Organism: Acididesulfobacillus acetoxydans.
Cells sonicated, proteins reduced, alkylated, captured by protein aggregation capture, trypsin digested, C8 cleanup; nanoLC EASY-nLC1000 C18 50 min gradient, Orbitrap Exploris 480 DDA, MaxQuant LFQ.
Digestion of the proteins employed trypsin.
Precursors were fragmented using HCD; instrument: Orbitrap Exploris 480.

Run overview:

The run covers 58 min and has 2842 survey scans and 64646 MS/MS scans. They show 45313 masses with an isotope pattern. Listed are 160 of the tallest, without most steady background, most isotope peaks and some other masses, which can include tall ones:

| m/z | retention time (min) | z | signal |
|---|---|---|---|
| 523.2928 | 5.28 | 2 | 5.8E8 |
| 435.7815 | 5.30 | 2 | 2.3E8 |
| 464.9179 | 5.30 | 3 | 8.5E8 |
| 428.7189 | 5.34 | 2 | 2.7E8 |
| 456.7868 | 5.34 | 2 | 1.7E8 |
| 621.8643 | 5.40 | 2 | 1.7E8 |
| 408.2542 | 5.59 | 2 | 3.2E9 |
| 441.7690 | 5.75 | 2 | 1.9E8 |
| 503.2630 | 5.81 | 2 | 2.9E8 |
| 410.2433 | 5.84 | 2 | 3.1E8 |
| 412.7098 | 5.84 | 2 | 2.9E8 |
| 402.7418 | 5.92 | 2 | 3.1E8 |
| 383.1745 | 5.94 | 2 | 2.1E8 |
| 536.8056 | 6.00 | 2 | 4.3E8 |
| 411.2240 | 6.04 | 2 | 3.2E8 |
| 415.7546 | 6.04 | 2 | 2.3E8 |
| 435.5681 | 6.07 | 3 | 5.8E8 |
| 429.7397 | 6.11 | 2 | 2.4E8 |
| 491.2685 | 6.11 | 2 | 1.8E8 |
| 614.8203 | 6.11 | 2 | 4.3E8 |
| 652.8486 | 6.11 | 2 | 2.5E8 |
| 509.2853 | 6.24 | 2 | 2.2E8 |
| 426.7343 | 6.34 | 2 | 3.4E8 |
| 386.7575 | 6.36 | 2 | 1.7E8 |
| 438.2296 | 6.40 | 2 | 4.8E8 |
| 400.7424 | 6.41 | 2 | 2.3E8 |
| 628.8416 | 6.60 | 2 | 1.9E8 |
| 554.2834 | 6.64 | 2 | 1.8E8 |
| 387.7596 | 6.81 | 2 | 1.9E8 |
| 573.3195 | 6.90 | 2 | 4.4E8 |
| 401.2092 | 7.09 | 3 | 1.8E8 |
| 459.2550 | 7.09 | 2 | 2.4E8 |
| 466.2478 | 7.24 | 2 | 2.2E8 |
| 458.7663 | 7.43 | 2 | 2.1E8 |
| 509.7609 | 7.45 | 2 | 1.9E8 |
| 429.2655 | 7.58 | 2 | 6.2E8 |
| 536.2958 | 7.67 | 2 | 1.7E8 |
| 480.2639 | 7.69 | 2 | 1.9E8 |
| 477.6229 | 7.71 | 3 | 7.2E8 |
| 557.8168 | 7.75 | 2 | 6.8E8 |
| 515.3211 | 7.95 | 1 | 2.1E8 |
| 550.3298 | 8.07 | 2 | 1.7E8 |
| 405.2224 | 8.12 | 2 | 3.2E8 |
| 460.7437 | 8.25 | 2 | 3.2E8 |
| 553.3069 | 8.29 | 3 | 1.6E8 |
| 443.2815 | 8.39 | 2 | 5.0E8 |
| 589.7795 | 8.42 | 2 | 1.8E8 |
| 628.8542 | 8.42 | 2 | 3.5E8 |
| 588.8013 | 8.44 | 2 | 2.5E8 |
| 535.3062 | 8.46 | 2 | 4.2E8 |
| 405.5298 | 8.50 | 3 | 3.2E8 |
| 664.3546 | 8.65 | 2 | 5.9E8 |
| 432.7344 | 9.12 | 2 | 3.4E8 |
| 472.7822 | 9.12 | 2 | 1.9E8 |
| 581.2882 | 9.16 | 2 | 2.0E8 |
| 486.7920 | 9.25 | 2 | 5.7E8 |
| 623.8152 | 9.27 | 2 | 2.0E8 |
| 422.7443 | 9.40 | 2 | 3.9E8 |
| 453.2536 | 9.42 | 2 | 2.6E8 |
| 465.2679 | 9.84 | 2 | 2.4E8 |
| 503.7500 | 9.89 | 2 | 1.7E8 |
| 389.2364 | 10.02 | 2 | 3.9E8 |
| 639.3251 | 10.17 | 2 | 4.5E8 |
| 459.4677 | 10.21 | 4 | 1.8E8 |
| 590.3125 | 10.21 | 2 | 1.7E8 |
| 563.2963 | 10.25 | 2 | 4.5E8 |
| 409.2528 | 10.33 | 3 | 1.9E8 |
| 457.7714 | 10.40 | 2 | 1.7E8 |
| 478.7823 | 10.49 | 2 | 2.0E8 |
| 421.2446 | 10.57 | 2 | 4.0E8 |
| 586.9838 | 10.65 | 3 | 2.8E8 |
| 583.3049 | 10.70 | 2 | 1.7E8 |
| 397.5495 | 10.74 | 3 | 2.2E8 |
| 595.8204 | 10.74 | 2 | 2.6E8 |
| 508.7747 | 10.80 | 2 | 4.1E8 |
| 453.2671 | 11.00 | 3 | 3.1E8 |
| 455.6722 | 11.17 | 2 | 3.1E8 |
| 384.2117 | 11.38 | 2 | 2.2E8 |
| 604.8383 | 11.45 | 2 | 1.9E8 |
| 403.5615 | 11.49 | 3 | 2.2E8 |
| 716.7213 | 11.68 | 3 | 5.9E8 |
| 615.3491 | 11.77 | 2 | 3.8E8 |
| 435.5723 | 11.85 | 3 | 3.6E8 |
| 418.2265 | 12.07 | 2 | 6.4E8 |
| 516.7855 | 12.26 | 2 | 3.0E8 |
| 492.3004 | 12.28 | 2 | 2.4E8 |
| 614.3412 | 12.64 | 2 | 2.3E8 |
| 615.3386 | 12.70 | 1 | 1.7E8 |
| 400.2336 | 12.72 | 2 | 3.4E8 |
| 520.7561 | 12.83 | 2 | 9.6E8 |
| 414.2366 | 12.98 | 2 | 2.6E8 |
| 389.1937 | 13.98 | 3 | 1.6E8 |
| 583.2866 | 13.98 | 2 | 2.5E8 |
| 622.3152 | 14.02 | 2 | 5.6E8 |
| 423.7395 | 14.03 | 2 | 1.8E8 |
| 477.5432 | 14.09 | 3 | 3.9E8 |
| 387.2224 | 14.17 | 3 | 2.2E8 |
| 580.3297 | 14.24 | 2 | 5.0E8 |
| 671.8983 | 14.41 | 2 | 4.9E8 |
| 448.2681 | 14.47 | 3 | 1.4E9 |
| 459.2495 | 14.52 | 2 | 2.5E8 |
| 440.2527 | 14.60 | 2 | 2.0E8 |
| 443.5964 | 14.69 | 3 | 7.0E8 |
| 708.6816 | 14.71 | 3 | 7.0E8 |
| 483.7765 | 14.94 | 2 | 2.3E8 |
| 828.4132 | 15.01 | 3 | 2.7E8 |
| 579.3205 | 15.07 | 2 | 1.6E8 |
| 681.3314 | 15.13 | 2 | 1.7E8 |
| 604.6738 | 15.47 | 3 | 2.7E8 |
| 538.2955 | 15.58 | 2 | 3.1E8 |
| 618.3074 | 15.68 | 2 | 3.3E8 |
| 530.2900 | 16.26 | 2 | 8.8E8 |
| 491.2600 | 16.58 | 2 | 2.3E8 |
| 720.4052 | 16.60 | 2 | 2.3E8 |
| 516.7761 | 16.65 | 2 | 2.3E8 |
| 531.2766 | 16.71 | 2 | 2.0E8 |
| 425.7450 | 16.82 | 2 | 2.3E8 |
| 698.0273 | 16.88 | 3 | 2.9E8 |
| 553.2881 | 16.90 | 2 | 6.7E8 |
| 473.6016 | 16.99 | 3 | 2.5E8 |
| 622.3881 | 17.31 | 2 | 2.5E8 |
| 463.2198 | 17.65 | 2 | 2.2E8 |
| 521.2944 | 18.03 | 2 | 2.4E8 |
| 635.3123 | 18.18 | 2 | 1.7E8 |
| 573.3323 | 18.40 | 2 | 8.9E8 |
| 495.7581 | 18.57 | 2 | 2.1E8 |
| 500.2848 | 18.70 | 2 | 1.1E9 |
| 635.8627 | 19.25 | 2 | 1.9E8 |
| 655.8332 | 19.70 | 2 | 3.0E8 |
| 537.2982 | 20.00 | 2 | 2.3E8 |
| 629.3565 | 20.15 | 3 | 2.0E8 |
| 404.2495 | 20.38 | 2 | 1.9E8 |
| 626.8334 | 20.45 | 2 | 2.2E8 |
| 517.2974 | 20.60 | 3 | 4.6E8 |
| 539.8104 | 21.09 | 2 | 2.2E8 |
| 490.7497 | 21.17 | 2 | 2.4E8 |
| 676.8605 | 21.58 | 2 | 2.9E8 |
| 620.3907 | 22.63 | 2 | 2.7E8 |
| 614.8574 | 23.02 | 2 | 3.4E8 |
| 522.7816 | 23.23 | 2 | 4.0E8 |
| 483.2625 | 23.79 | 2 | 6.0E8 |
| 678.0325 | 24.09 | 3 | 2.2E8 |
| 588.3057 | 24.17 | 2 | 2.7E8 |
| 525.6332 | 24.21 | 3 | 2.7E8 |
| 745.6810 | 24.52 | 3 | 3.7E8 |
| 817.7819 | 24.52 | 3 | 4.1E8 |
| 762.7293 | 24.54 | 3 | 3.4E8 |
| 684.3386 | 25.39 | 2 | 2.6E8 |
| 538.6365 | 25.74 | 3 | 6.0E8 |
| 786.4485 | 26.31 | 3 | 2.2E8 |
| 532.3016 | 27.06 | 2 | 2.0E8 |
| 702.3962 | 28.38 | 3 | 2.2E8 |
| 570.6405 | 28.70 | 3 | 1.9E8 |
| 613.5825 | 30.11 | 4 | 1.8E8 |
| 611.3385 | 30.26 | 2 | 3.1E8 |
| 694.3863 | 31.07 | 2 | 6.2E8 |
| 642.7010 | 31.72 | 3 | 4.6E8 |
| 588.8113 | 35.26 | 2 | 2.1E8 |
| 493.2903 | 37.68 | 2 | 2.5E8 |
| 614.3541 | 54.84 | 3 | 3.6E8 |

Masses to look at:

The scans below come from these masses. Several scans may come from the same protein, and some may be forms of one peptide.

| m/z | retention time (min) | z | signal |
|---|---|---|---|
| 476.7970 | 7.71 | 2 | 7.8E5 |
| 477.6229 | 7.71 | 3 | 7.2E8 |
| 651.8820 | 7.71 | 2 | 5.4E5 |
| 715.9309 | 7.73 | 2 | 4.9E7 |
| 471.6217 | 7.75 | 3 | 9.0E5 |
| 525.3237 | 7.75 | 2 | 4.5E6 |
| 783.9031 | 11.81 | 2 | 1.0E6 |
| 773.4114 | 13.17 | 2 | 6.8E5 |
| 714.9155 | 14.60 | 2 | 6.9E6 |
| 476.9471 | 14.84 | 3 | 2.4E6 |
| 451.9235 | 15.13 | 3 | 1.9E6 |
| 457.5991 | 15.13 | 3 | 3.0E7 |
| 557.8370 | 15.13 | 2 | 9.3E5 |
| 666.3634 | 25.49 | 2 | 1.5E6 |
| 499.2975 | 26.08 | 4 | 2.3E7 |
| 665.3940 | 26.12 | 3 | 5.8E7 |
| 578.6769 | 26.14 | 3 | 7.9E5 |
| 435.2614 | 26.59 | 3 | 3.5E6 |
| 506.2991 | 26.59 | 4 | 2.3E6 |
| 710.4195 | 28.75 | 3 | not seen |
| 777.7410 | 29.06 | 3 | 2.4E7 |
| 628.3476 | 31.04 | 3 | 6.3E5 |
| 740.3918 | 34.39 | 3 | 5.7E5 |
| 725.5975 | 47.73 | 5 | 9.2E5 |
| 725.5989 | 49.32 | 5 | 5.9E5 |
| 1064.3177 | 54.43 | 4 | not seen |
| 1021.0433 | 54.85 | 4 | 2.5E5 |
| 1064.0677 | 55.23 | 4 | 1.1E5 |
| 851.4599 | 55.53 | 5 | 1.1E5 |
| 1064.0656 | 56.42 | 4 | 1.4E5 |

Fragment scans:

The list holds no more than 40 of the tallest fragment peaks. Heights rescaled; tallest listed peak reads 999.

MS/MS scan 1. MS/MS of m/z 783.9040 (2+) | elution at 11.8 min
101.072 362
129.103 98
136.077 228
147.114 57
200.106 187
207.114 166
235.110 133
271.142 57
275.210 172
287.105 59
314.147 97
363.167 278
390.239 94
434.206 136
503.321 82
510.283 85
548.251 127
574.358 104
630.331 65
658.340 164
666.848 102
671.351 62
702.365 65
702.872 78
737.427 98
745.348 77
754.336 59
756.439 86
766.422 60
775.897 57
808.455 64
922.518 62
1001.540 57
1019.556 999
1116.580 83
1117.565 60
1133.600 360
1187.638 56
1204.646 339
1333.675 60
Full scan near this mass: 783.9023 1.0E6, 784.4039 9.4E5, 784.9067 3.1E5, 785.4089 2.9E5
Best match: YAQANPNAYAIDKK (0.99)
Annotated peaks: {"y9": 1019.556, "immonium Q": 101.072, "y10": 1133.600, "y11": 1204.646, "b3": 363.167, "immonium Y": 136.077, "internal-AQ": 200.106, "y2": 275.210, "a2": 207.114, "y12-NH3^2": 658.340, "b4": 434.206, "b2": 235.110, "b5": 548.251, "y5": 574.358, "y12^2": 666.848, "y6": 737.427, "y1-H2O": 129.103, "internal-QAN": 314.147, "y3": 390.239, "y9^2": 510.283, "y10-NH3": 1116.580, "y4": 503.321, "y13^2 iso1": 702.872, "y13^2": 702.365, "internal-PNAYAI": 630.331, "y7": 808.455, "y8": 922.518, "y9-H2O": 1001.540, "internal-AQA": 271.142, "y1": 147.114}

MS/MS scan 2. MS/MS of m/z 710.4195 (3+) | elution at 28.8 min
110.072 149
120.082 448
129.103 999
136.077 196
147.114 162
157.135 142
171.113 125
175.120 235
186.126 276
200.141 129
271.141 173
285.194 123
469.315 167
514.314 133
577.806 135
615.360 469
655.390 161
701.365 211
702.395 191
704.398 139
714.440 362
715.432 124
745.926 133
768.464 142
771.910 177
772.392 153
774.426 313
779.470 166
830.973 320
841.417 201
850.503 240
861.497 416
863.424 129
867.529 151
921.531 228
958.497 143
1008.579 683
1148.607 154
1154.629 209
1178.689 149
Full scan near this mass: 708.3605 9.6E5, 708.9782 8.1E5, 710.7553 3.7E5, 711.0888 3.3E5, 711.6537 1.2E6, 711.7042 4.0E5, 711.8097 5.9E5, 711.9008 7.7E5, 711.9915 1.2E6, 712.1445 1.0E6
Best match: GKVAIIGSGPAGLSAAYELVKK (0.99)
Annotated peaks: {"y1-H2O": 129.103, "b12": 1008.579, "y17^2": 830.973, "y16^2": 774.426, "b2": 186.126, "y7": 850.503, "y8": 921.531, "immonium Y": 136.077, "y14^2": 702.395, "b5": 469.315, "y6": 779.470, "y1": 147.114, "y11": 1178.689, "p-H2O^3": 704.398, "y15^2": 745.926, "b3": 285.194}
Probable co-eluting peptide: LGDKIQLVGDDLFVTNPKR (3+, m/z 710.07): b2 171.113, y1 175.120, y4 514.314, y5 615.360, b7 768.464, y7 861.497, b8 867.529

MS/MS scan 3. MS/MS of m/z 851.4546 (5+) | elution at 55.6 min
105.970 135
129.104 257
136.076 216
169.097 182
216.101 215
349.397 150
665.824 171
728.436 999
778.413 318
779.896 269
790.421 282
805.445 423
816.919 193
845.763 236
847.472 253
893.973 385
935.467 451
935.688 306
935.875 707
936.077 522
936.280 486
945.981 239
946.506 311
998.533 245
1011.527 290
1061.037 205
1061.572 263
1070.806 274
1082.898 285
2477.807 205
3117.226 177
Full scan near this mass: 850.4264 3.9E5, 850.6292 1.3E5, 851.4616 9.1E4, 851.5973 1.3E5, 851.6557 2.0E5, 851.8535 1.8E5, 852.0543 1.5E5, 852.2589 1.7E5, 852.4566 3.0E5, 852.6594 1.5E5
Best match: RRPEPKPNSEQFIPVDMVITAVGQM[Oxidation]PDLSYLPLTLER (0.60) or anything else (0.40)
Annotated peaks: {"y6": 728.436, "b17^2": 1011.527, "b13^2": 790.421, "b16^2": 945.981, "immonium Y": 136.076, "b18^2": 1061.037}

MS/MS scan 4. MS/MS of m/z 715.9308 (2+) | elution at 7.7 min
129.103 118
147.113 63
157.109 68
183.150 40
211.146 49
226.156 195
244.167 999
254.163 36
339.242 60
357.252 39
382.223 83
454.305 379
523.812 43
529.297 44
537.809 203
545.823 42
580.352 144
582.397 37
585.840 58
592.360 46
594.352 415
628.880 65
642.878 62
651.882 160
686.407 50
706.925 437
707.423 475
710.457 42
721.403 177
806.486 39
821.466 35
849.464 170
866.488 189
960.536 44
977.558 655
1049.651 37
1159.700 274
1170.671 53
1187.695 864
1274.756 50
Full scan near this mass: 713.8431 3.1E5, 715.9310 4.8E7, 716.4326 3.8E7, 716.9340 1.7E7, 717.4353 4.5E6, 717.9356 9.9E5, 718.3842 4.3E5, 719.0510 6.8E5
Best match: RPQPLEQKPLPK (0.99)
Annotated peaks: {"y2": 244.167, "b10": 1187.695, "b8": 977.558, "p-NH3^2": 707.423, "p-H2O^2": 706.925, "b10^2": 594.352, "y4": 454.305, "y10-H2O": 1159.700, "b9^2": 537.809, "y2-H2O": 226.156, "b6": 721.403, "b7": 849.464, "y10-H2O^2": 580.352, "y1-H2O": 129.103, "b3": 382.223, "y11-H2O^2": 628.880, "y1": 147.113, "b11^2": 642.878, "y3-H2O": 339.242, "b10-NH3^2": 585.840, "b10-NH3": 1170.671, "y11": 1274.756, "internal-PL": 211.146, "b5": 592.360, "b8-NH3": 960.536, "b9-NH3^2": 529.297, "y6": 710.457, "internal-PL-CO": 183.150, "y3": 357.252, "y5": 582.397, "b2": 254.163, "a7": 821.466}

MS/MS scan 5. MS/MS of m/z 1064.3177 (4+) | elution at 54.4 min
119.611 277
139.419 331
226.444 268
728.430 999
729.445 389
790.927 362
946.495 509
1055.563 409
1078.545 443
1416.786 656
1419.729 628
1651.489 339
Best match: RRPEPKPN[Deamidated]SEQFIPVDMVITAVGQM[Oxidation]PDLSYLPLTLER (0.20) or RRPEPKPN[Deamidated]SEQFIPVDM[Oxidation]VITAVGQMPDLSYLPLTLER (0.20) or RRPEPKPNSEQ[Deamidated]FIPVDM[Oxidation]VITAVGQMPDLSYLPLTLER (0.10) or anything else (0.50)
The peaks do not settle the modification site.
Annotated peaks for the leading candidate: {"y6": 728.430, "y12": 1416.786, "b25^2": 1419.729, "b16^2": 946.495, "b13^2": 790.927}

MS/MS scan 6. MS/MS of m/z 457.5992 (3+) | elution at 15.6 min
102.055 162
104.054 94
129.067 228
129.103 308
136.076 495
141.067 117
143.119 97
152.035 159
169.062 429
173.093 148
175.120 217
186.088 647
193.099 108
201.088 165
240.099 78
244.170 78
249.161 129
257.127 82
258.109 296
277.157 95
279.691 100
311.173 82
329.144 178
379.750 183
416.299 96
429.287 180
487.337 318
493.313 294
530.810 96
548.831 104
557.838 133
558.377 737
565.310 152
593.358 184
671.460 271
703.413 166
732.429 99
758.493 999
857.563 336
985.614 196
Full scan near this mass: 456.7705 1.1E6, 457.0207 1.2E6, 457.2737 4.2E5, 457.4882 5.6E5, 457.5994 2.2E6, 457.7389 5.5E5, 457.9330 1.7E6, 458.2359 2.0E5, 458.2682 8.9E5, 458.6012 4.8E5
Best match: GQAEGAVSIAAIKR (0.99)
Annotated peaks: {"y7": 758.493, "y5": 558.377, "b2": 186.088, "b2-NH3": 169.062, "y8": 857.563, "y4": 487.337, "internal-AEG": 258.109, "y10^2": 493.313, "y6": 671.460, "internal-GA": 129.067, "y1": 175.120, "y10": 985.614, "y12^2": 593.358, "y7^2": 379.750, "y8^2": 429.287, "internal-AE": 201.088, "immonium E": 102.055, "internal-AE-CO": 173.093, "y11^2": 557.838, "y11-H2O^2": 548.831, "y5^2": 279.691, "y3": 416.299, "b3": 257.127, "y4^2": 244.170, "b3-NH3": 240.099}

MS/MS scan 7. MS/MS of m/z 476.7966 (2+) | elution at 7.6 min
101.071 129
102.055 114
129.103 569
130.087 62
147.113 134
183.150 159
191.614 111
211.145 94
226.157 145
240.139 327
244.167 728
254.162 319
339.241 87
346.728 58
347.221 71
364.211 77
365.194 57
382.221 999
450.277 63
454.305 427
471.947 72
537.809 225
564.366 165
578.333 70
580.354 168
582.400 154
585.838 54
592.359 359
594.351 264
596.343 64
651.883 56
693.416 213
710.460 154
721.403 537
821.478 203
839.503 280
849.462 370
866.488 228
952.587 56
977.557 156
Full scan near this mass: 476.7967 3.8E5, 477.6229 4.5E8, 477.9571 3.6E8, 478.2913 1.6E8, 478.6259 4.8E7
Relative to scan 4, the neutral mass is about 478.27 Da lighter. The two peak together, so the shorter may have broken off the longer in the ion source. Shared peaks include that scan's y1, y2, y4, y5 and y6.
Best match: LEQKPLPK (0.99)
Annotated peaks: {"y2": 244.167, "y1-H2O": 129.103, "y4": 454.305, "y7": 839.503, "y5": 582.400, "y6": 710.460, "y2-H2O": 226.157, "y1": 147.113, "immonium Q": 101.071, "immonium E": 102.055, "y3-H2O": 339.241, "y6-NH3^2": 347.221, "b5-H2O": 578.333, "b5": 596.343, "y1-NH3": 130.087, "p": 952.587}

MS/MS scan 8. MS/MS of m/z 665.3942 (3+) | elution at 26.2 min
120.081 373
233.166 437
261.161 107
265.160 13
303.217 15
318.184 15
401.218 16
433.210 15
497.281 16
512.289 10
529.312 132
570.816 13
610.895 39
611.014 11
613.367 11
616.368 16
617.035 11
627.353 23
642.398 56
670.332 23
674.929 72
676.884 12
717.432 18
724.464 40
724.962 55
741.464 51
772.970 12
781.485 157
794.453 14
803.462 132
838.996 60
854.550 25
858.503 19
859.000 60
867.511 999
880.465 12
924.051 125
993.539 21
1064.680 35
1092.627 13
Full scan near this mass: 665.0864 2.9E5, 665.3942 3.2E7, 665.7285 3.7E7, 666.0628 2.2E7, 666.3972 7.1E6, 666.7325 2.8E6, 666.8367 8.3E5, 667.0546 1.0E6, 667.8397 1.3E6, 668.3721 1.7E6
Best match: FLGDNVQRPLLVLPERK (0.99)
Annotated peaks: {"y15^2": 867.511, "a2": 233.166, "immonium F": 120.081, "y13^2": 781.485, "y4": 529.312, "y16^2": 924.051, "b2": 261.161, "y11^2": 674.929, "y15-NH3^2": 859.000, "y14^2": 838.996, "y5": 642.398, "y12^2 iso1": 724.962, "y6": 741.464, "y12^2": 724.464, "y10^2": 610.895, "y9": 1064.680, "y7": 854.550, "b11^2": 627.353, "y15-H2O^2": 858.503, "y16^3": 616.368, "b3": 318.184, "y2": 303.217, "b4": 433.210, "b10^2": 570.816, "y4^2": 265.160, "y13-NH3^2": 772.970, "b12^2": 676.884, "y4-NH3": 512.289}

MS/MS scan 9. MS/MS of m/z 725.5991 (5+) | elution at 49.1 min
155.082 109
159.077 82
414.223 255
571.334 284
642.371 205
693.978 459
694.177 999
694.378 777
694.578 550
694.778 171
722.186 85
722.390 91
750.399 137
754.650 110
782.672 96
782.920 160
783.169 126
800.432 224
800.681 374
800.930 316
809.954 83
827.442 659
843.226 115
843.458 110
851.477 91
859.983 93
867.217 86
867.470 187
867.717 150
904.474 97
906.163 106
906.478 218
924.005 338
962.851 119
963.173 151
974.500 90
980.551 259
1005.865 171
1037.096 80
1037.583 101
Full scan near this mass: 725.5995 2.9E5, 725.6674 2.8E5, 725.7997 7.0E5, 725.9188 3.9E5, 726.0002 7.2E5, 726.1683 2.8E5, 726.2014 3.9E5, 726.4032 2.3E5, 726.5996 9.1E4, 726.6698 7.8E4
Best match: TGPGIAIQAVAEGKEAAISIERYLEGEDLAGNRPK (0.60) or anything else (0.40)
Annotated peaks: {"y33^5 iso1": 694.177, "y33^5 iso2": 694.378, "y33^5 iso3": 694.578, "y33^5": 693.978, "y5": 571.334, "y6": 642.371, "b17^2": 782.920, "y27^3": 962.851, "p-NH3^5 iso1": 722.390, "p-NH3^5": 722.186, "b2": 159.077}

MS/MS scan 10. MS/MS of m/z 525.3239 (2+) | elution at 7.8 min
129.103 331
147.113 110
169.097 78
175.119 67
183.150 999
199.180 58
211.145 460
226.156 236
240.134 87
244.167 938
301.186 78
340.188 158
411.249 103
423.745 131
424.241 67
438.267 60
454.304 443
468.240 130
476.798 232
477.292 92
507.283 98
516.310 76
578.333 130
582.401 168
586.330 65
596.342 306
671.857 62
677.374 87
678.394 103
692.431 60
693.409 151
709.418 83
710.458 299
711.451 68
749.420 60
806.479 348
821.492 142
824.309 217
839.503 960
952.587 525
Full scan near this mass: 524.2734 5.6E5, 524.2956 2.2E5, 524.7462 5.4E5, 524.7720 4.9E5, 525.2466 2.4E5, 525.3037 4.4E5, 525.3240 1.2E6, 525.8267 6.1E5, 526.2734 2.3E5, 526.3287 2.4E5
Compared with scan 7, this peptide measures about 97.05 Da heavier. Shared peaks include that scan's y1, y2, y4, y5, y6 and y7.
Best match: PLEQKPLPK (0.99)
Annotated peaks: {"a2": 183.150, "y7": 839.503, "y2": 244.167, "y8": 952.587, "b2": 211.145, "y4": 454.304, "b7": 806.479, "y1-H2O": 129.103, "b5": 596.342, "y6": 710.458, "y2-H2O": 226.156, "y8^2": 476.798, "y5": 582.401, "b3": 340.188, "y7-H2O": 821.492, "b5-H2O": 578.333, "y1": 147.113, "y7-H2O^2": 411.249}

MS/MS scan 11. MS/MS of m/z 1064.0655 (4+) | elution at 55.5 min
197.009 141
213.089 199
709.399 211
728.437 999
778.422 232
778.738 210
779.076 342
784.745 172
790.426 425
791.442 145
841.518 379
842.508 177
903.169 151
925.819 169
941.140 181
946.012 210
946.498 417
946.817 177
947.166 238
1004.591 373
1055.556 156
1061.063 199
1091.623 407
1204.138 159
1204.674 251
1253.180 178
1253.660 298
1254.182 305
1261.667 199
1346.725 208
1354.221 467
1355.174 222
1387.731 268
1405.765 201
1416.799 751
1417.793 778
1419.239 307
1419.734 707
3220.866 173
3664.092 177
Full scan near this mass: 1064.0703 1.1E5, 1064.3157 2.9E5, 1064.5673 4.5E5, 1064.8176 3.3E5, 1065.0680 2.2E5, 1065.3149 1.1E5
Best match: RRPEPKPNSEQFIPVDMVITAVGQM[Oxidation]PDLSYLPLTLER (0.90)
Annotated peaks: {"y6": 728.437, "y12 iso1": 1417.793, "y12": 1416.799, "b25^2 iso1": 1419.734, "b13^2": 790.426, "b25^3": 946.498, "y9": 1091.623, "y7": 841.518, "y8": 1004.591, "b20^3": 779.076, "b25^2": 1419.239, "b16^2": 946.012, "internal-PD": 213.089, "b18^2": 1061.063, "b22^2": 1253.180}

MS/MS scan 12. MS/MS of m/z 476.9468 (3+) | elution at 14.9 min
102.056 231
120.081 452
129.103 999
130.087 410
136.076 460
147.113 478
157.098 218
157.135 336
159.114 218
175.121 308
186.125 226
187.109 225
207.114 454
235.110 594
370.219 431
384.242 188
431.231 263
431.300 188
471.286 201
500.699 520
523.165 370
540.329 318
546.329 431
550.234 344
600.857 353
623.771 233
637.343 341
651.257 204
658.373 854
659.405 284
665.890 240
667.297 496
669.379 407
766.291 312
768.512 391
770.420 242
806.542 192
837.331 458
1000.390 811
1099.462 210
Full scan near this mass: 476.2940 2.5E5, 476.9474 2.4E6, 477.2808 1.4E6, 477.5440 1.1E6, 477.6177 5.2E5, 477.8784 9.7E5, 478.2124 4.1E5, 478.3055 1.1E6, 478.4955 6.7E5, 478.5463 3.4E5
Best match: RVNLGETLDVGKK (0.99)
Annotated peaks: {"y1-H2O": 129.103, "y1": 147.113, "b2-NH3^2": 120.081, "y5": 546.329, "b3": 370.219, "y1-NH3": 130.087, "b6": 669.379, "b5": 540.329, "y6": 659.405, "b7": 770.420, "immonium E": 102.056, "y4": 431.300}

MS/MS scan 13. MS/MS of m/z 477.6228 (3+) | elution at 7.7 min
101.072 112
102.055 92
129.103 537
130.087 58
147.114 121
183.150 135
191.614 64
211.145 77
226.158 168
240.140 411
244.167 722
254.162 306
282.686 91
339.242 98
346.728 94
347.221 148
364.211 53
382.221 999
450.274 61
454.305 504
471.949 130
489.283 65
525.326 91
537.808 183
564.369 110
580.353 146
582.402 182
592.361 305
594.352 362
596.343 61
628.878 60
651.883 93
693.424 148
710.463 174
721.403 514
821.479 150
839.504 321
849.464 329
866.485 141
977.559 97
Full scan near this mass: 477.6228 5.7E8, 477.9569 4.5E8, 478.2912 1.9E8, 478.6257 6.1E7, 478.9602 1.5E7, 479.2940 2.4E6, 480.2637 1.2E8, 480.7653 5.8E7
Same neutral mass as scan 4, in a different charge state and at about the same time. Shared peaks include that scan's b8, b9^2, b10^2, y1, y2, y4, y5 and y6.
Best match: RPQPLEQKPLPK (0.99)
Annotated peaks: {"b3": 382.221, "y2": 244.167, "y1-H2O": 129.103, "b6": 721.403, "y4": 454.305, "b4^2": 240.140, "b10^2": 594.352, "b7": 849.464, "y7": 839.504, "b2": 254.162, "b5": 592.361, "b9^2": 537.808, "y5": 582.402, "y6": 710.463, "y2-H2O": 226.158, "y6-NH3^2": 347.221, "y10-H2O^2": 580.353, "internal-PL-CO": 183.150, "p-NH3^3": 471.949, "y1": 147.114, "immonium Q": 101.072, "a5": 564.369, "y3-H2O": 339.242, "b8": 977.559, "immonium E": 102.055, "y9^2": 525.326, "internal-PL": 211.145, "b8^2": 489.283, "b3^2": 191.614, "internal-PLEQK": 596.343, "y11-H2O^2": 628.878, "y1-NH3": 130.087, "b3-H2O": 364.211}

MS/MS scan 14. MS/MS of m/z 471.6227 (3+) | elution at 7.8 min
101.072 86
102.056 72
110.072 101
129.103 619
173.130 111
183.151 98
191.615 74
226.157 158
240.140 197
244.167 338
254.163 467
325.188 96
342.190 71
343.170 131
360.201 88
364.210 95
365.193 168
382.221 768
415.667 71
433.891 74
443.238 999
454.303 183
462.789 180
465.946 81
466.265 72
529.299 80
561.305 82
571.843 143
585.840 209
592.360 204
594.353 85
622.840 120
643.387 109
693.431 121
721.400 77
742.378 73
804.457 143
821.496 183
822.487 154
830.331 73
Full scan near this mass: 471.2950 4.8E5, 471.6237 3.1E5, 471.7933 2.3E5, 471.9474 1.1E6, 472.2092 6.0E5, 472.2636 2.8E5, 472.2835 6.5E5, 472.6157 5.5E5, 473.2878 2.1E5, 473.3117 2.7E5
Best match: unassigned

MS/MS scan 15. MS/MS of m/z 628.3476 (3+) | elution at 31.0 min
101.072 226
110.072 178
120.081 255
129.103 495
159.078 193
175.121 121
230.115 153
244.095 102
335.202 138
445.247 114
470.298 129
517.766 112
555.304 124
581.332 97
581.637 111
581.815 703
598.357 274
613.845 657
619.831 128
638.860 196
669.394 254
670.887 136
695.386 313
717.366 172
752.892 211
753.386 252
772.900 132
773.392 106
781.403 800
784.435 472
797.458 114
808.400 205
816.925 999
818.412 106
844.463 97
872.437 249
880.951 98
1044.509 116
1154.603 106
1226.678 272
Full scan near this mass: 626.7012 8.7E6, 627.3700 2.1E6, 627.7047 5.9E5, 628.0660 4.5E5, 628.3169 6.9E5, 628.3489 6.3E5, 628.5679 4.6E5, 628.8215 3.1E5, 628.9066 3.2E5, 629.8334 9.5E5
Best match: SALRLGAEEVTVYYRR (0.90)
Annotated peaks: {"b12^2": 613.845, "b13^2": 695.386, "b6": 598.357, "b12": 1226.678, "b7": 669.394, "b2": 159.078, "b7^2": 335.202, "b11-H2O^2": 555.304, "y1": 175.121, "b6-NH3": 581.332}

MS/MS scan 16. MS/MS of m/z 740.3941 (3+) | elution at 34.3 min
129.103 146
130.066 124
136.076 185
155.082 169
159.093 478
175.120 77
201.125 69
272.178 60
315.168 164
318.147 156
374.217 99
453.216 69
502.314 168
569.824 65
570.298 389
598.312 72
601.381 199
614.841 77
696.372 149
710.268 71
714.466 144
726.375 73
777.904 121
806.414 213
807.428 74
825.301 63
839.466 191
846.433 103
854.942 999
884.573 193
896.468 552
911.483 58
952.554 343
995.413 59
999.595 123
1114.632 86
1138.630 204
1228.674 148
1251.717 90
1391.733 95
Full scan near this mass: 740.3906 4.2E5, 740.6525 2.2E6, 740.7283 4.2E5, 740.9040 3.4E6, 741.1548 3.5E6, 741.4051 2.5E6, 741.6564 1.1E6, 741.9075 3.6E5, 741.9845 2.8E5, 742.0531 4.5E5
Best match: SLNIPGEQGGGVFSGVEFLRR (0.60) or anything else (0.40)
Annotated peaks: {"y17^2": 896.468, "b3": 315.168, "y1": 175.120, "b2": 201.125}
Probable co-eluting peptide: IKGTNPDLIWLPGYYNDDGLIVKQAR (4+, m/z 740.65): y3 374.217, y5 601.381, y6 714.466, b7 726.375, b8 839.466, y8 884.573, y9 999.595, b10 1138.630, b11 1251.717, y12 1391.733

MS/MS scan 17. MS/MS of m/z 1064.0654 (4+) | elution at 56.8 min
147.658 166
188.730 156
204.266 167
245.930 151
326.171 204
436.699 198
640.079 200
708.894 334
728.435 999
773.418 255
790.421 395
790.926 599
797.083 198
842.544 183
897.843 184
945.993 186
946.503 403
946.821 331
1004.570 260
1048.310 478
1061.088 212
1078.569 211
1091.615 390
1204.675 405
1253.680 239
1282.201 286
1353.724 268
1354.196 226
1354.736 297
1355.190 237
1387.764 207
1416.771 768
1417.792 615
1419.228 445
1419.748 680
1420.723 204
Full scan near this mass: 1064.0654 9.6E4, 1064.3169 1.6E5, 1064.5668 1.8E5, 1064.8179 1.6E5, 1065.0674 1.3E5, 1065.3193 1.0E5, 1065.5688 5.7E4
Best match: RRPEPKPNSEQFIPVDM[Oxidation]VITAVGQMPDLSYLPLTLER (0.45) or RRPEPKPNSEQFIPVDMVITAVGQM[Oxidation]PDLSYLPLTLER (0.15) or anything else (0.40)
The peaks do not settle the modification site.
Annotated peaks for the leading candidate: {"y6": 728.435, "y12": 1416.771, "b13^2 iso1": 790.926, "b25^2": 1419.228, "y10": 1204.675, "b25^3": 946.503, "b13^2": 790.421, "y9": 1091.615, "y12^2": 708.894, "b24^2": 1353.724, "y8": 1004.570, "internal-PDL": 326.171, "b16^2": 945.993}

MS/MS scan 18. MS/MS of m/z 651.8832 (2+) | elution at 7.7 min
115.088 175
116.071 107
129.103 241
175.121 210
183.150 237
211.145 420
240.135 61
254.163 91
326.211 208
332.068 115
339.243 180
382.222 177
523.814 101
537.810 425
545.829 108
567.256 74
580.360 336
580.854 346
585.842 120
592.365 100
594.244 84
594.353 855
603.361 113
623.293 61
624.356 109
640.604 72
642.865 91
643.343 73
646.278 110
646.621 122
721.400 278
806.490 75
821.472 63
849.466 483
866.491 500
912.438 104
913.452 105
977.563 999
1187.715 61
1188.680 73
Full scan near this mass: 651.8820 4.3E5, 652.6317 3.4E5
Against scan 13, this peptide measures about 128.09 Da lighter. The two peak together, so the shorter may have broken off the longer in the ion source. The peaks in common include that scan's b2, b3, b5, b6, b7, b8, b9^2 and b10^2. Moved by the same mass: that scan's y2 to 116.071 (y1 here), y4 to 326.211 (y3 here).
Best match: RPQPLEQKPLP (0.98)
Annotated peaks: {"b8": 977.563, "b10^2": 594.353, "b7": 849.466, "b9^2": 537.810, "y2-H2O": 211.145, "b6": 721.400, "y3": 326.211, "internal-KPL": 339.243, "b3": 382.222, "b10-NH3^2": 585.842, "y1": 116.071, "b5": 592.365, "b2": 254.163, "y7-H2O": 806.490, "a7": 821.472}

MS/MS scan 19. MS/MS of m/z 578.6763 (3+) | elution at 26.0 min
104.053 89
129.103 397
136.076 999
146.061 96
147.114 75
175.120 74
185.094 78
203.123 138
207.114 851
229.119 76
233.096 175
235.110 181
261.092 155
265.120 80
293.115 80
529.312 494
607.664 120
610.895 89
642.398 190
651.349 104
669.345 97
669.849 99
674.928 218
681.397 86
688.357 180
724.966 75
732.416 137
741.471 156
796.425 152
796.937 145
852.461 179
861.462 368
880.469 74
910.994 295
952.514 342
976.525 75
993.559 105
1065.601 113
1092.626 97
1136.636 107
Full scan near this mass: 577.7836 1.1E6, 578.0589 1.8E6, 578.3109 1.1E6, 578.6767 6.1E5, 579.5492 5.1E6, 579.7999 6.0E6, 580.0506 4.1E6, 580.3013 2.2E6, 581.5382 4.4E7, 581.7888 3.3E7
Compared with scan 8, the neutral mass is about 260.15 Da lighter. The two peak together, so the shorter may have broken off the longer in the ion source. Recurring here: that scan's y4, y5, y6, y10^2 and y11^2.
Best match: GDNVQRPLLVLPERK (0.99)
Annotated peaks: {"y4": 529.312, "y1-H2O": 129.103, "y11^2": 674.928, "y5": 642.398, "y6": 741.471, "b9": 993.559, "b10": 1092.626, "y10^2": 610.895, "b9-NH3": 976.525, "y1": 147.114, "b8": 880.469}

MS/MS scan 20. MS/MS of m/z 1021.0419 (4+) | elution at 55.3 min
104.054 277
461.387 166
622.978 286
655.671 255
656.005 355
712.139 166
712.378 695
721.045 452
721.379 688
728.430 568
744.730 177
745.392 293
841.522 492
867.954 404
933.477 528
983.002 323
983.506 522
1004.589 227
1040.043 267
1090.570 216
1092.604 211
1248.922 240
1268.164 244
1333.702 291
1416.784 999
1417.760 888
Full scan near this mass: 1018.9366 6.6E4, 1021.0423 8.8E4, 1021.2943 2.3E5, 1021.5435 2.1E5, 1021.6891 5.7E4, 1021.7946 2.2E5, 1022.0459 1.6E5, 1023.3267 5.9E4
Compared with scan 11, the neutral mass is about 172.09 Da lighter. Recurring here: scan 11's y6, y7, y8 and y12.
Best match: RPEPKPNSEQFIPVDMVITAVGQMPDLSYLPLTLER (0.60) or anything else (0.40)
Annotated peaks: {"y12": 1416.784, "b12^2": 712.378, "y6": 728.430, "b16^2": 933.477, "b17^2 iso1": 983.506, "y7": 841.522, "b15^2": 867.954, "b17^3 iso1": 656.005, "b17^2": 983.002, "immonium M": 104.054, "b17^3": 655.671, "y8": 1004.589}

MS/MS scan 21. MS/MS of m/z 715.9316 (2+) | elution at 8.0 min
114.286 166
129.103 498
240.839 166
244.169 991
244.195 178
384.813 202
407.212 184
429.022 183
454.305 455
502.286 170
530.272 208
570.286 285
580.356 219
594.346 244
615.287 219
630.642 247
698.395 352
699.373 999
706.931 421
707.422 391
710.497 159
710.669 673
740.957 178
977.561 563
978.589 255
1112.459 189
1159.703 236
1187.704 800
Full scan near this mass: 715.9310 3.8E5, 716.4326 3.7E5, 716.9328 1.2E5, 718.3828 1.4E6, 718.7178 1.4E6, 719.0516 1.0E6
The same precursor as scan 4 and at about the same time. Recurring here: that scan's b8, b10, b10^2, y2 and y4.
Best match: RPQPLEQKPLPK (0.60) or anything else (0.40)
Annotated peaks: {"y2": 244.169, "b10": 1187.704, "b8": 977.561, "y1-H2O": 129.103, "y4": 454.305, "p-H2O^2": 706.931, "p-NH3^2": 707.422, "b10^2": 594.346, "y10-H2O": 1159.703, "y10-H2O^2": 580.356}

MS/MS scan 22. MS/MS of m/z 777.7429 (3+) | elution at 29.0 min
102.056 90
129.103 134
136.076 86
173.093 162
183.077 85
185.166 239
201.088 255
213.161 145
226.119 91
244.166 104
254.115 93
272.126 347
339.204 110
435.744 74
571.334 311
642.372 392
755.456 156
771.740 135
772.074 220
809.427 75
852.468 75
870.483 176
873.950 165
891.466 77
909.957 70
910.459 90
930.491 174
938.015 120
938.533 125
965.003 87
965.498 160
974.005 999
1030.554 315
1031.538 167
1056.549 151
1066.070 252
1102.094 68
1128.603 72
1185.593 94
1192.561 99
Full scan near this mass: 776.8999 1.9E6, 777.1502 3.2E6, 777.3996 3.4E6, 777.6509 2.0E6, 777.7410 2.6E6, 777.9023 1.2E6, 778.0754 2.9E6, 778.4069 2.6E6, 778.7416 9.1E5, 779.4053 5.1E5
Best match: EAAISIERYLEGEDLAGNRPK (0.99)
Annotated peaks: {"y17^2": 974.005, "y6": 642.372, "b3": 272.126, "y18^2": 1030.554, "y5": 571.334, "b2": 201.088, "y19^2": 1066.070, "p-H2O^3 iso1": 772.074, "y16^2": 930.491, "y15^2": 873.950, "a2": 173.093, "y17-NH3^2": 965.498, "y7": 755.456, "y10": 1056.549, "p-H2O^3": 771.740, "y1-H2O": 129.103, "y2": 244.166, "y11": 1185.593, "b3-H2O": 254.115, "a1": 102.056, "y17-H2O^2": 965.003, "immonium Y": 136.076, "b2-H2O": 183.077, "b8-H2O": 852.468, "y14^2": 809.427, "b8^2": 435.744, "b10-H2O": 1128.603}

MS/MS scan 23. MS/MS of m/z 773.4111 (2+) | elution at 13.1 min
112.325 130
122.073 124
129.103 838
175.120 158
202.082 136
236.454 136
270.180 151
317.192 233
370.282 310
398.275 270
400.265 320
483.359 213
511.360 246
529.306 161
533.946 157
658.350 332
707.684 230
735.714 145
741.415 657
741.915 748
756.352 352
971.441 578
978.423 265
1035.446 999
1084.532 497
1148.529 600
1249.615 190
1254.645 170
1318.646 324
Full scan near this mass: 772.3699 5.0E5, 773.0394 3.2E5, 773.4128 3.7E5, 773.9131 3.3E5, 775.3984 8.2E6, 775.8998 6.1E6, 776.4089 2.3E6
Best match: KVAVIGGGDVAM[Oxidation]DAAR (0.90)
Annotated peaks: {"y11": 1035.446, "y12": 1148.529, "y12-CH4SO": 1084.532, "y14": 1318.646, "a4": 370.282, "b4": 398.275, "y10": 978.423, "b5": 511.360, "y3": 317.192, "y14-CH4SO": 1254.645, "y1": 175.120, "internal-VAV": 270.180}

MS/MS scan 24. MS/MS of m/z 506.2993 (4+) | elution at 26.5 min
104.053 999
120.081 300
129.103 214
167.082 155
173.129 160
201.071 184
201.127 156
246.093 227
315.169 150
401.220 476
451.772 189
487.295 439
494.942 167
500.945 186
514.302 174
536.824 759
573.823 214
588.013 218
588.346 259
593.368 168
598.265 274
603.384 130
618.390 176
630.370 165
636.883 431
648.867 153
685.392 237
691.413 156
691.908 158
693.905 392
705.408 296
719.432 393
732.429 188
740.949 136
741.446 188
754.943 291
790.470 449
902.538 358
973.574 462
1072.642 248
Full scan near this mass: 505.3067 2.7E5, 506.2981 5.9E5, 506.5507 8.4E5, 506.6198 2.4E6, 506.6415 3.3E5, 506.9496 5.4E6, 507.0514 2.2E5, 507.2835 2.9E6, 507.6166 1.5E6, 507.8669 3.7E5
Best match: RFLGDNVQRPLLVLPER (0.90)
Annotated peaks: {"y3": 401.220, "immonium F": 120.081, "b12^2": 705.408, "b13^2": 754.943, "y4": 514.302, "b11^2": 648.867}
Probable co-eluting peptide: MNSIVAGLEKIQSK (3+, m/z 506.62): b2 246.093, y5 603.384, y6 732.429, y8 902.538, y9 973.574, y10 1072.642

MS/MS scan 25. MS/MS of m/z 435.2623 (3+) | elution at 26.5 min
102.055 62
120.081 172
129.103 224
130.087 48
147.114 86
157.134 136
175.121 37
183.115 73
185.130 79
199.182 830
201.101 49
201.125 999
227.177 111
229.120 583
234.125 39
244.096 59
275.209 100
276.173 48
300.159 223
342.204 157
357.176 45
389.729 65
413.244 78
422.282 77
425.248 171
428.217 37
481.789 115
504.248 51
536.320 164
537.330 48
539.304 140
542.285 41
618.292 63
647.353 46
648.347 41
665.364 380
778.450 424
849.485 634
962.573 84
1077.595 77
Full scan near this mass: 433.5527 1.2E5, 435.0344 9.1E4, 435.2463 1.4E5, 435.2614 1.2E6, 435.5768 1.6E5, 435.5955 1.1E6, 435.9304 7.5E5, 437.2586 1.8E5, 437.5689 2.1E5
Best match: LIDLALENFKK (0.99)
Annotated peaks: {"internal-ID-CO": 201.125, "a2": 199.182, "y7": 849.485, "internal-ID": 229.120, "y6": 778.450, "y5": 665.364, "y1-H2O": 129.103, "internal-DLA": 300.159, "immonium F": 120.081, "y7^2": 425.248, "y4": 536.320, "b3": 342.204, "y9^2": 539.304, "internal-LA-CO": 157.134, "y8^2": 481.789, "b2": 227.177, "y2": 275.209, "y1": 147.114, "y8": 962.573, "internal-LA": 185.130, "internal-IDLA": 413.244, "y9": 1077.595, "y3": 422.282, "y6^2": 389.729, "immonium E": 102.055, "internal-EN": 244.096, "internal-LENF": 504.248, "y1-NH3": 130.087, "internal-FK": 276.173, "y5-H2O": 647.353, "internal-LEN": 357.176, "internal-ALEN": 428.217}

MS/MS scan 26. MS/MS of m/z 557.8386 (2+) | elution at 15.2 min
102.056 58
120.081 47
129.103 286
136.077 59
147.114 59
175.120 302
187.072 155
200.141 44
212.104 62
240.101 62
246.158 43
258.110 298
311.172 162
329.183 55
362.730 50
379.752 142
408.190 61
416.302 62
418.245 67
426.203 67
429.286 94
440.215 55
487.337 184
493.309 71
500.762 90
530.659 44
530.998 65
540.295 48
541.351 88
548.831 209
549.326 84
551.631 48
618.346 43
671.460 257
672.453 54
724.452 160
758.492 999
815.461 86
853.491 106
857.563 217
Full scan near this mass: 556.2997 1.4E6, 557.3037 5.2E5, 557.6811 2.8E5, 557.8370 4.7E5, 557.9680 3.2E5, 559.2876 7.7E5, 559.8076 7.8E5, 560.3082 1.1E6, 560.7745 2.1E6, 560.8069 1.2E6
Relative to scan 6, this peptide measures about 256.11 Da lighter. The two peak together, so the shorter may have broken off the longer in the ion source. Recurring here: that scan's y3, y4, y6, y7, y7^2, y8, y8^2 and y10^2.
Best match: EGAVSIAAIKR (0.99)
Annotated peaks: {"y7": 758.492, "y1": 175.120, "b3": 258.110, "y6": 671.460, "y8": 857.563, "p-H2O^2": 548.831, "y4": 487.337, "b2": 187.072, "y7^2": 379.752, "y8^2": 429.286, "y5-NH3": 541.351, "p-NH3^2": 549.326, "y10^2": 493.309, "b5-H2O": 426.203, "b3-H2O": 240.101, "y3": 416.302, "a1": 102.056}

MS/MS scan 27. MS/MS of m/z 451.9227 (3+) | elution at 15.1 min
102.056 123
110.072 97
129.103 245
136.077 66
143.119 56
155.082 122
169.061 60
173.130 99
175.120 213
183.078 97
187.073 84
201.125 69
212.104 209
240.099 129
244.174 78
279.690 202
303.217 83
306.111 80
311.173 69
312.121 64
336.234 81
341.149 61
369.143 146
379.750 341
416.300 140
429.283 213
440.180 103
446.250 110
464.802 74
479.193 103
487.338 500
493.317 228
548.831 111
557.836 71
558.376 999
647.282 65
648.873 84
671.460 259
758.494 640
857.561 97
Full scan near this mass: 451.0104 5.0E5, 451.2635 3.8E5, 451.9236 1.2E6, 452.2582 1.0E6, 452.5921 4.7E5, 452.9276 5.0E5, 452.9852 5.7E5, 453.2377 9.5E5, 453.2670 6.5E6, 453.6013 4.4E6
Compared with scan 6, the neutral mass is about 17.03 Da lighter. Recurring here: that scan's y5^2, y6, y7, y7^2, y8, y8^2, y10^2 and y11^2. Shifted by that mass: scan 6's b2 to 169.061, b3 to 240.099.
Best match: GQ[Ammonia-loss]AEGAVSIAAIKR (0.75) or anything else (0.25)
Annotated peaks: {"y5": 558.376, "y7": 758.494, "y4": 487.338, "y7^2": 379.750, "y6": 671.460, "y10^2": 493.317, "y1": 175.120, "y8^2": 429.283, "a3": 212.104, "y5^2": 279.690, "b4": 369.143, "y3": 416.300, "b3": 240.099, "immonium E": 102.056, "internal-Q[Ammonia-loss]A-CO": 155.082, "y11-H2O^2": 548.831, "p-NH3^3": 446.250, "b6-H2O": 479.193, "internal-SI-CO": 173.130, "y8": 857.561, "internal-Q[Ammonia-loss]A": 183.078, "internal-EG": 187.073, "y13^2": 648.873, "y2": 303.217, "y6^2": 336.234, "y4^2": 244.174, "y9^2": 464.802, "y11^2": 557.836, "internal-SI": 201.125, "internal-Q[Ammonia-loss]AE": 312.121, "a4": 341.149, "b2": 169.061}

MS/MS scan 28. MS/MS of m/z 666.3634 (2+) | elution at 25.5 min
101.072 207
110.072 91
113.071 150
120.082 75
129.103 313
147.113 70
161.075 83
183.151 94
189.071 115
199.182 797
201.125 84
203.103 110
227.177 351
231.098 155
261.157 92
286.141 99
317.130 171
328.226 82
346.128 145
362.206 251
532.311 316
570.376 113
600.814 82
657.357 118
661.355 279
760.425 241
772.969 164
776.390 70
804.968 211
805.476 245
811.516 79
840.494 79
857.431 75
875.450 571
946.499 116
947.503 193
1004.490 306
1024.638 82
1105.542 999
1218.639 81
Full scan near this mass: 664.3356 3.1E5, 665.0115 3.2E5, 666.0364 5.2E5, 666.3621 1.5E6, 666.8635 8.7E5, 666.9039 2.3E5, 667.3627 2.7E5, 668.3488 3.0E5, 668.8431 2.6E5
Best match: LLTEDVEGLTGGK (0.99)
Annotated peaks: {"y11": 1105.542, "a2": 199.182, "y9": 875.450, "b2": 227.177, "y6": 532.311, "y1-H2O": 129.103, "y10": 1004.490, "y7": 661.355, "y4": 362.206, "y8": 760.425, "internal-TE": 231.098, "internal-TED": 346.128, "p-H2O^2": 657.357, "internal-TE-CO": 203.103, "internal-VEG": 286.141, "y3": 261.157, "y12-H2O^2": 600.814, "b3": 328.226, "y12": 1218.639, "b8": 857.431, "y1": 147.113}
Probable co-eluting peptide: GMQAPLAGM[Oxidation]VNVLQGPIRK (3+, m/z 666.04): b2 189.071, b3 317.130, y5 570.376, y7 811.516, y9 1024.638

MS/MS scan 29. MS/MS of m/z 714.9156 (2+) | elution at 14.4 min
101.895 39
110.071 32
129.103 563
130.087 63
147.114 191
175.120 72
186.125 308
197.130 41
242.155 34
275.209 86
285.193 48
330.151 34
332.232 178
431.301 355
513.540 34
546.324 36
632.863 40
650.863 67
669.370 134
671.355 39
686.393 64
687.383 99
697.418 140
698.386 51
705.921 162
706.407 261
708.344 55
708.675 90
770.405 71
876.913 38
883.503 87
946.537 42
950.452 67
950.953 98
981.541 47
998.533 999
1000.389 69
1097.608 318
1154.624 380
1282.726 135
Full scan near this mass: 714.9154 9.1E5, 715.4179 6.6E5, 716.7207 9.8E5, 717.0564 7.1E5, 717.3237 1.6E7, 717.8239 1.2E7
The same neutral mass as scan 12, at another charge and at about the same time. Recurring here: that scan's b6, b7, y1, y4 and y5.
Best match: RVNLGETLDVGKK (0.99)
Annotated peaks: {"b9": 998.533, "y1-H2O": 129.103, "b11": 1154.624, "y4": 431.301, "b10": 1097.608, "internal-GK": 186.125, "p-NH3^2": 706.407, "y1": 147.114, "y3": 332.232, "p-H2O^2": 705.921, "b12": 1282.726, "b6": 669.370, "b8": 883.503, "y2": 275.209, "b7": 770.405, "y1-NH3": 130.087, "internal-VGK": 285.193, "y9": 946.537, "b12-H2O^2": 632.863, "y5": 546.324}

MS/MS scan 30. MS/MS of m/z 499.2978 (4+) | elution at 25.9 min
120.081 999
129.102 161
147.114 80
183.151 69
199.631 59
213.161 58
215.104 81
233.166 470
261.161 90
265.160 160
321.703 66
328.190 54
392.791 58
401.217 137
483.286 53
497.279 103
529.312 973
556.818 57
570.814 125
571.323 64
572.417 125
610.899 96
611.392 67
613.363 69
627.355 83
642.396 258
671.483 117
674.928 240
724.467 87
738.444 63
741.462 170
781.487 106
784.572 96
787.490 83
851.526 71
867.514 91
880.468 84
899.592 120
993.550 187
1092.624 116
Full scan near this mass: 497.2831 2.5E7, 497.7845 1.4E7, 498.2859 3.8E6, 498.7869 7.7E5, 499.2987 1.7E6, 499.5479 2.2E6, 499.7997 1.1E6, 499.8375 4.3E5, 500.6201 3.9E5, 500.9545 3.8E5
Same neutral mass as scan 8, in a different charge state and at about the same time. The peaks in common include that scan's y4^2, y5, y6, y10^2, y11^2, y12^2, y13^2 and y15^2.
Best match: FLGDNVQRPLLVLPERK (0.99)
Annotated peaks: {"immonium F": 120.081, "y4": 529.312, "a2": 233.166, "y5": 642.396, "y11^2": 674.928, "y6": 741.462, "y1-H2O": 129.102, "y4^2": 265.160, "b10^2": 570.814, "y13^2": 781.487, "y10^2": 610.899, "y15^2": 867.514, "b2": 261.161, "y12^2": 724.467, "b11^2": 627.355, "y1": 147.114, "y5^2": 321.703, "internal-LV": 213.161}

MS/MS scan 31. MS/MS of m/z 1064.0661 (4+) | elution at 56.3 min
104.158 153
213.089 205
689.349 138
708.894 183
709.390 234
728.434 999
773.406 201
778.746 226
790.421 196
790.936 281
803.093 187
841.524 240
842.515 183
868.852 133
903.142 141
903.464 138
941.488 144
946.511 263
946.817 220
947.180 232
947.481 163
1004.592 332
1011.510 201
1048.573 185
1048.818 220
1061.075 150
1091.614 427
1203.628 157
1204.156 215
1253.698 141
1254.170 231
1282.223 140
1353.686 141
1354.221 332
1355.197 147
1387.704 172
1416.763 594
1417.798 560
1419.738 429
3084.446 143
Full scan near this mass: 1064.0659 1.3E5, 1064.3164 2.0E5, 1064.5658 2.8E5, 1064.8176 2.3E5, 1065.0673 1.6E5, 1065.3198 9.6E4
The same precursor as scan 11. The peaks in common include that scan's b13^2, y6, y7, y8 and y9.
Best match: RRPEPKPNSEQFIPVDMVITAVGQM[Oxidation]PDLSYLPLTLER (0.55) or anything else (0.45)
Annotated peaks: {"y6": 728.434, "y12": 1416.763, "y9": 1091.614, "y8": 1004.592, "y7": 841.524, "y12^2 iso1": 709.390, "y13-H2O^2": 773.406, "b17^2": 1011.510, "b13^2": 790.421, "y12^2": 708.894, "b21^2": 1203.628, "internal-PDLSYL": 689.349}

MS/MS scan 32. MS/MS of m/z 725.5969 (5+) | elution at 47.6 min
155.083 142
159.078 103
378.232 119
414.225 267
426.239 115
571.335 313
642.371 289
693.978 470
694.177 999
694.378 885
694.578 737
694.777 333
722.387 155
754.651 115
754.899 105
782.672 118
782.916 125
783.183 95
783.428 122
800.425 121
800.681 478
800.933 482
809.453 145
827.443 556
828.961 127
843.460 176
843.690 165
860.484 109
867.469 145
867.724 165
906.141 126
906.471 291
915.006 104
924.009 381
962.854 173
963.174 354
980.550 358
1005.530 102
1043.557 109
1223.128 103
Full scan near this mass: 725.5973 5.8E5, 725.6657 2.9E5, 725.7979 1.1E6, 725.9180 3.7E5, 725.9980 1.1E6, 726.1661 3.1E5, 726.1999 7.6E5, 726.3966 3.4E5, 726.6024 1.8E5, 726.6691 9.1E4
Best match: TGPGIAIQAVAEGKEAAISIERYLEGEDLAGNRPK (0.90)
Annotated peaks: {"y33^5 iso1": 694.177, "y33^5 iso2": 694.378, "y33^5 iso3": 694.578, "y33^5": 693.978, "y5": 571.335, "y25^3 iso1": 906.471, "y6": 642.371, "y27^3": 962.854, "b9": 809.453, "y25^3": 906.141, "b17^2": 782.916, "y14-H2O^2": 800.425, "y7^2": 378.232, "b5": 426.239, "b2": 159.078, "y28^3": 1005.530}

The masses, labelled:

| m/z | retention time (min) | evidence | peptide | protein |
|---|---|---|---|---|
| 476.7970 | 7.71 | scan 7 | LEQKPLPK | Dihydroprymidine dehydrogenase domain II, 4Fe-4S cluster (A0A8S0WRH5) |
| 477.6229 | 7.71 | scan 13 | RPQPLEQKPLPK | Dihydroprymidine dehydrogenase domain II, 4Fe-4S cluster (A0A8S0WRH5) |
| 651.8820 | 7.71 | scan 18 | RPQPLEQKPLP | Dihydroprymidine dehydrogenase domain II, 4Fe-4S cluster (A0A8S0WRH5) |
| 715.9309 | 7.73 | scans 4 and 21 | RPQPLEQKPLPK | Dihydroprymidine dehydrogenase domain II, 4Fe-4S cluster (A0A8S0WRH5) |
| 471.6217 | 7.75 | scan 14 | unknown | - |
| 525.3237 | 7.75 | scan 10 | PLEQKPLPK | Dihydroprymidine dehydrogenase domain II, 4Fe-4S cluster (A0A8S0WRH5) |
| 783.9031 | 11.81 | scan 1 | YAQANPNAYAIDKK | Dihydroprymidine dehydrogenase domain II, 4Fe-4S cluster (A0A8S0WRH5) |
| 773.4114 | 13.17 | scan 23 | KVAVIGGGDVAM[Oxidation]DAAR | Dihydroprymidine dehydrogenase domain II, 4Fe-4S cluster (A0A8S0WRH5) |
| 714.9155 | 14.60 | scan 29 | RVNLGETLDVGKK | Dihydroprymidine dehydrogenase domain II, 4Fe-4S cluster (A0A8S0WRH5) |
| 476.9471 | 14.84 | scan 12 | RVNLGETLDVGKK | Dihydroprymidine dehydrogenase domain II, 4Fe-4S cluster (A0A8S0WRH5) |
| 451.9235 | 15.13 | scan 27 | GQ[Ammonia-loss]AEGAVSIAAIKR (uncertain) | Dihydroprymidine dehydrogenase domain II, 4Fe-4S cluster (A0A8S0WRH5), if the peptide is right |
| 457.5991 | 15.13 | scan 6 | GQAEGAVSIAAIKR | Dihydroprymidine dehydrogenase domain II, 4Fe-4S cluster (A0A8S0WRH5) |
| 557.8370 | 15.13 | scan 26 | EGAVSIAAIKR | Dihydroprymidine dehydrogenase domain II, 4Fe-4S cluster (A0A8S0WRH5) |
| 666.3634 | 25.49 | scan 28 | LLTEDVEGLTGGK | Carbon monoxide dehydrogenase (A0A8S0WVD8) |
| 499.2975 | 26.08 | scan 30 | FLGDNVQRPLLVLPERK | Dihydroprymidine dehydrogenase domain II, 4Fe-4S cluster (A0A8S0WRH5) |
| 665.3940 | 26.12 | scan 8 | FLGDNVQRPLLVLPERK | Dihydroprymidine dehydrogenase domain II, 4Fe-4S cluster (A0A8S0WRH5) |
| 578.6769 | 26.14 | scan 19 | GDNVQRPLLVLPERK | Dihydroprymidine dehydrogenase domain II, 4Fe-4S cluster (A0A8S0WRH5) |
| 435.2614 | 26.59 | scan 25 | LIDLALENFKK | Carbon monoxide dehydrogenase (A0A8S0WVD8) |
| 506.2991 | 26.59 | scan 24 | RFLGDNVQRPLLVLPER | Dihydroprymidine dehydrogenase domain II, 4Fe-4S cluster (A0A8S0WRH5) |
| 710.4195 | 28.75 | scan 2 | GKVAIIGSGPAGLSAAYELVKK | Dihydroprymidine dehydrogenase domain II, 4Fe-4S cluster (A0A8S0WRH5) |
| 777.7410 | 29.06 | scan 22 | EAAISIERYLEGEDLAGNRPK | Dihydroprymidine dehydrogenase domain II, 4Fe-4S cluster (A0A8S0WRH5) |
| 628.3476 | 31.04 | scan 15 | SALRLGAEEVTVYYRR | Dihydroprymidine dehydrogenase domain II, 4Fe-4S cluster (A0A8S0WRH5) |
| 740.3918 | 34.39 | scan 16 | SLNIPGEQGGGVFSGVEFLRR (uncertain) | Dihydroprymidine dehydrogenase domain II, 4Fe-4S cluster (A0A8S0WRH5), if the peptide is right |
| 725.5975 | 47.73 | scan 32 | TGPGIAIQAVAEGKEAAISIERYLEGEDLAGNRPK | Dihydroprymidine dehydrogenase domain II, 4Fe-4S cluster (A0A8S0WRH5) |
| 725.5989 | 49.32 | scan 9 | TGPGIAIQAVAEGKEAAISIERYLEGEDLAGNRPK (uncertain) | Dihydroprymidine dehydrogenase domain II, 4Fe-4S cluster (A0A8S0WRH5), if the peptide is right |
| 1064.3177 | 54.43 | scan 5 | RRPEPKPN[Deamidated]SEQFIPVDMVITAVGQM[Oxidation]PDLSYLPLTLER (only a guess) | Dihydroprymidine dehydrogenase domain II, 4Fe-4S cluster (A0A8S0WRH5), if the peptide is right |
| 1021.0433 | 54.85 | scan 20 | RPEPKPNSEQFIPVDMVITAVGQMPDLSYLPLTLER (uncertain) | Dihydroprymidine dehydrogenase domain II, 4Fe-4S cluster (A0A8S0WRH5), if the peptide is right |
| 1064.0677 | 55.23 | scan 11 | RRPEPKPNSEQFIPVDMVITAVGQM[Oxidation]PDLSYLPLTLER | Dihydroprymidine dehydrogenase domain II, 4Fe-4S cluster (A0A8S0WRH5) |
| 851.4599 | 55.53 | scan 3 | RRPEPKPNSEQFIPVDMVITAVGQM[Oxidation]PDLSYLPLTLER (uncertain) | Dihydroprymidine dehydrogenase domain II, 4Fe-4S cluster (A0A8S0WRH5), if the peptide is right |
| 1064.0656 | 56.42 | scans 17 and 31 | RRPEPKPNSEQFIPVDMVITAVGQM[Oxidation]PDLSYLPLTLER (uncertain) | Dihydroprymidine dehydrogenase domain II, 4Fe-4S cluster (A0A8S0WRH5), if the peptide is right |

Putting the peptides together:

- Scans 1, 2, 4, 6, 7, 8, 10, 11, 12, 13, 15, 18, 19, 22, 23, 24, 26, 29, 30 and 32: 17 peptides of Dihydroprymidine dehydrogenase domain II, 4Fe-4S cluster (DEACI_4127, A0A8S0WRH5). These scans cover residues 146-159, 218-248, 250-271, 370-413, 470-506 and 534-580 of its 1471 residues. Scans 3, 5, 9, 16, 17, 20, 21, 27 and 31 may belong here too.
- Scans 25 and 28: 2 peptides of Carbon monoxide dehydrogenase (DEACI_0147, A0A8S0WVD8). These scans cover residues 392-402 and 597-609 of its 637 residues.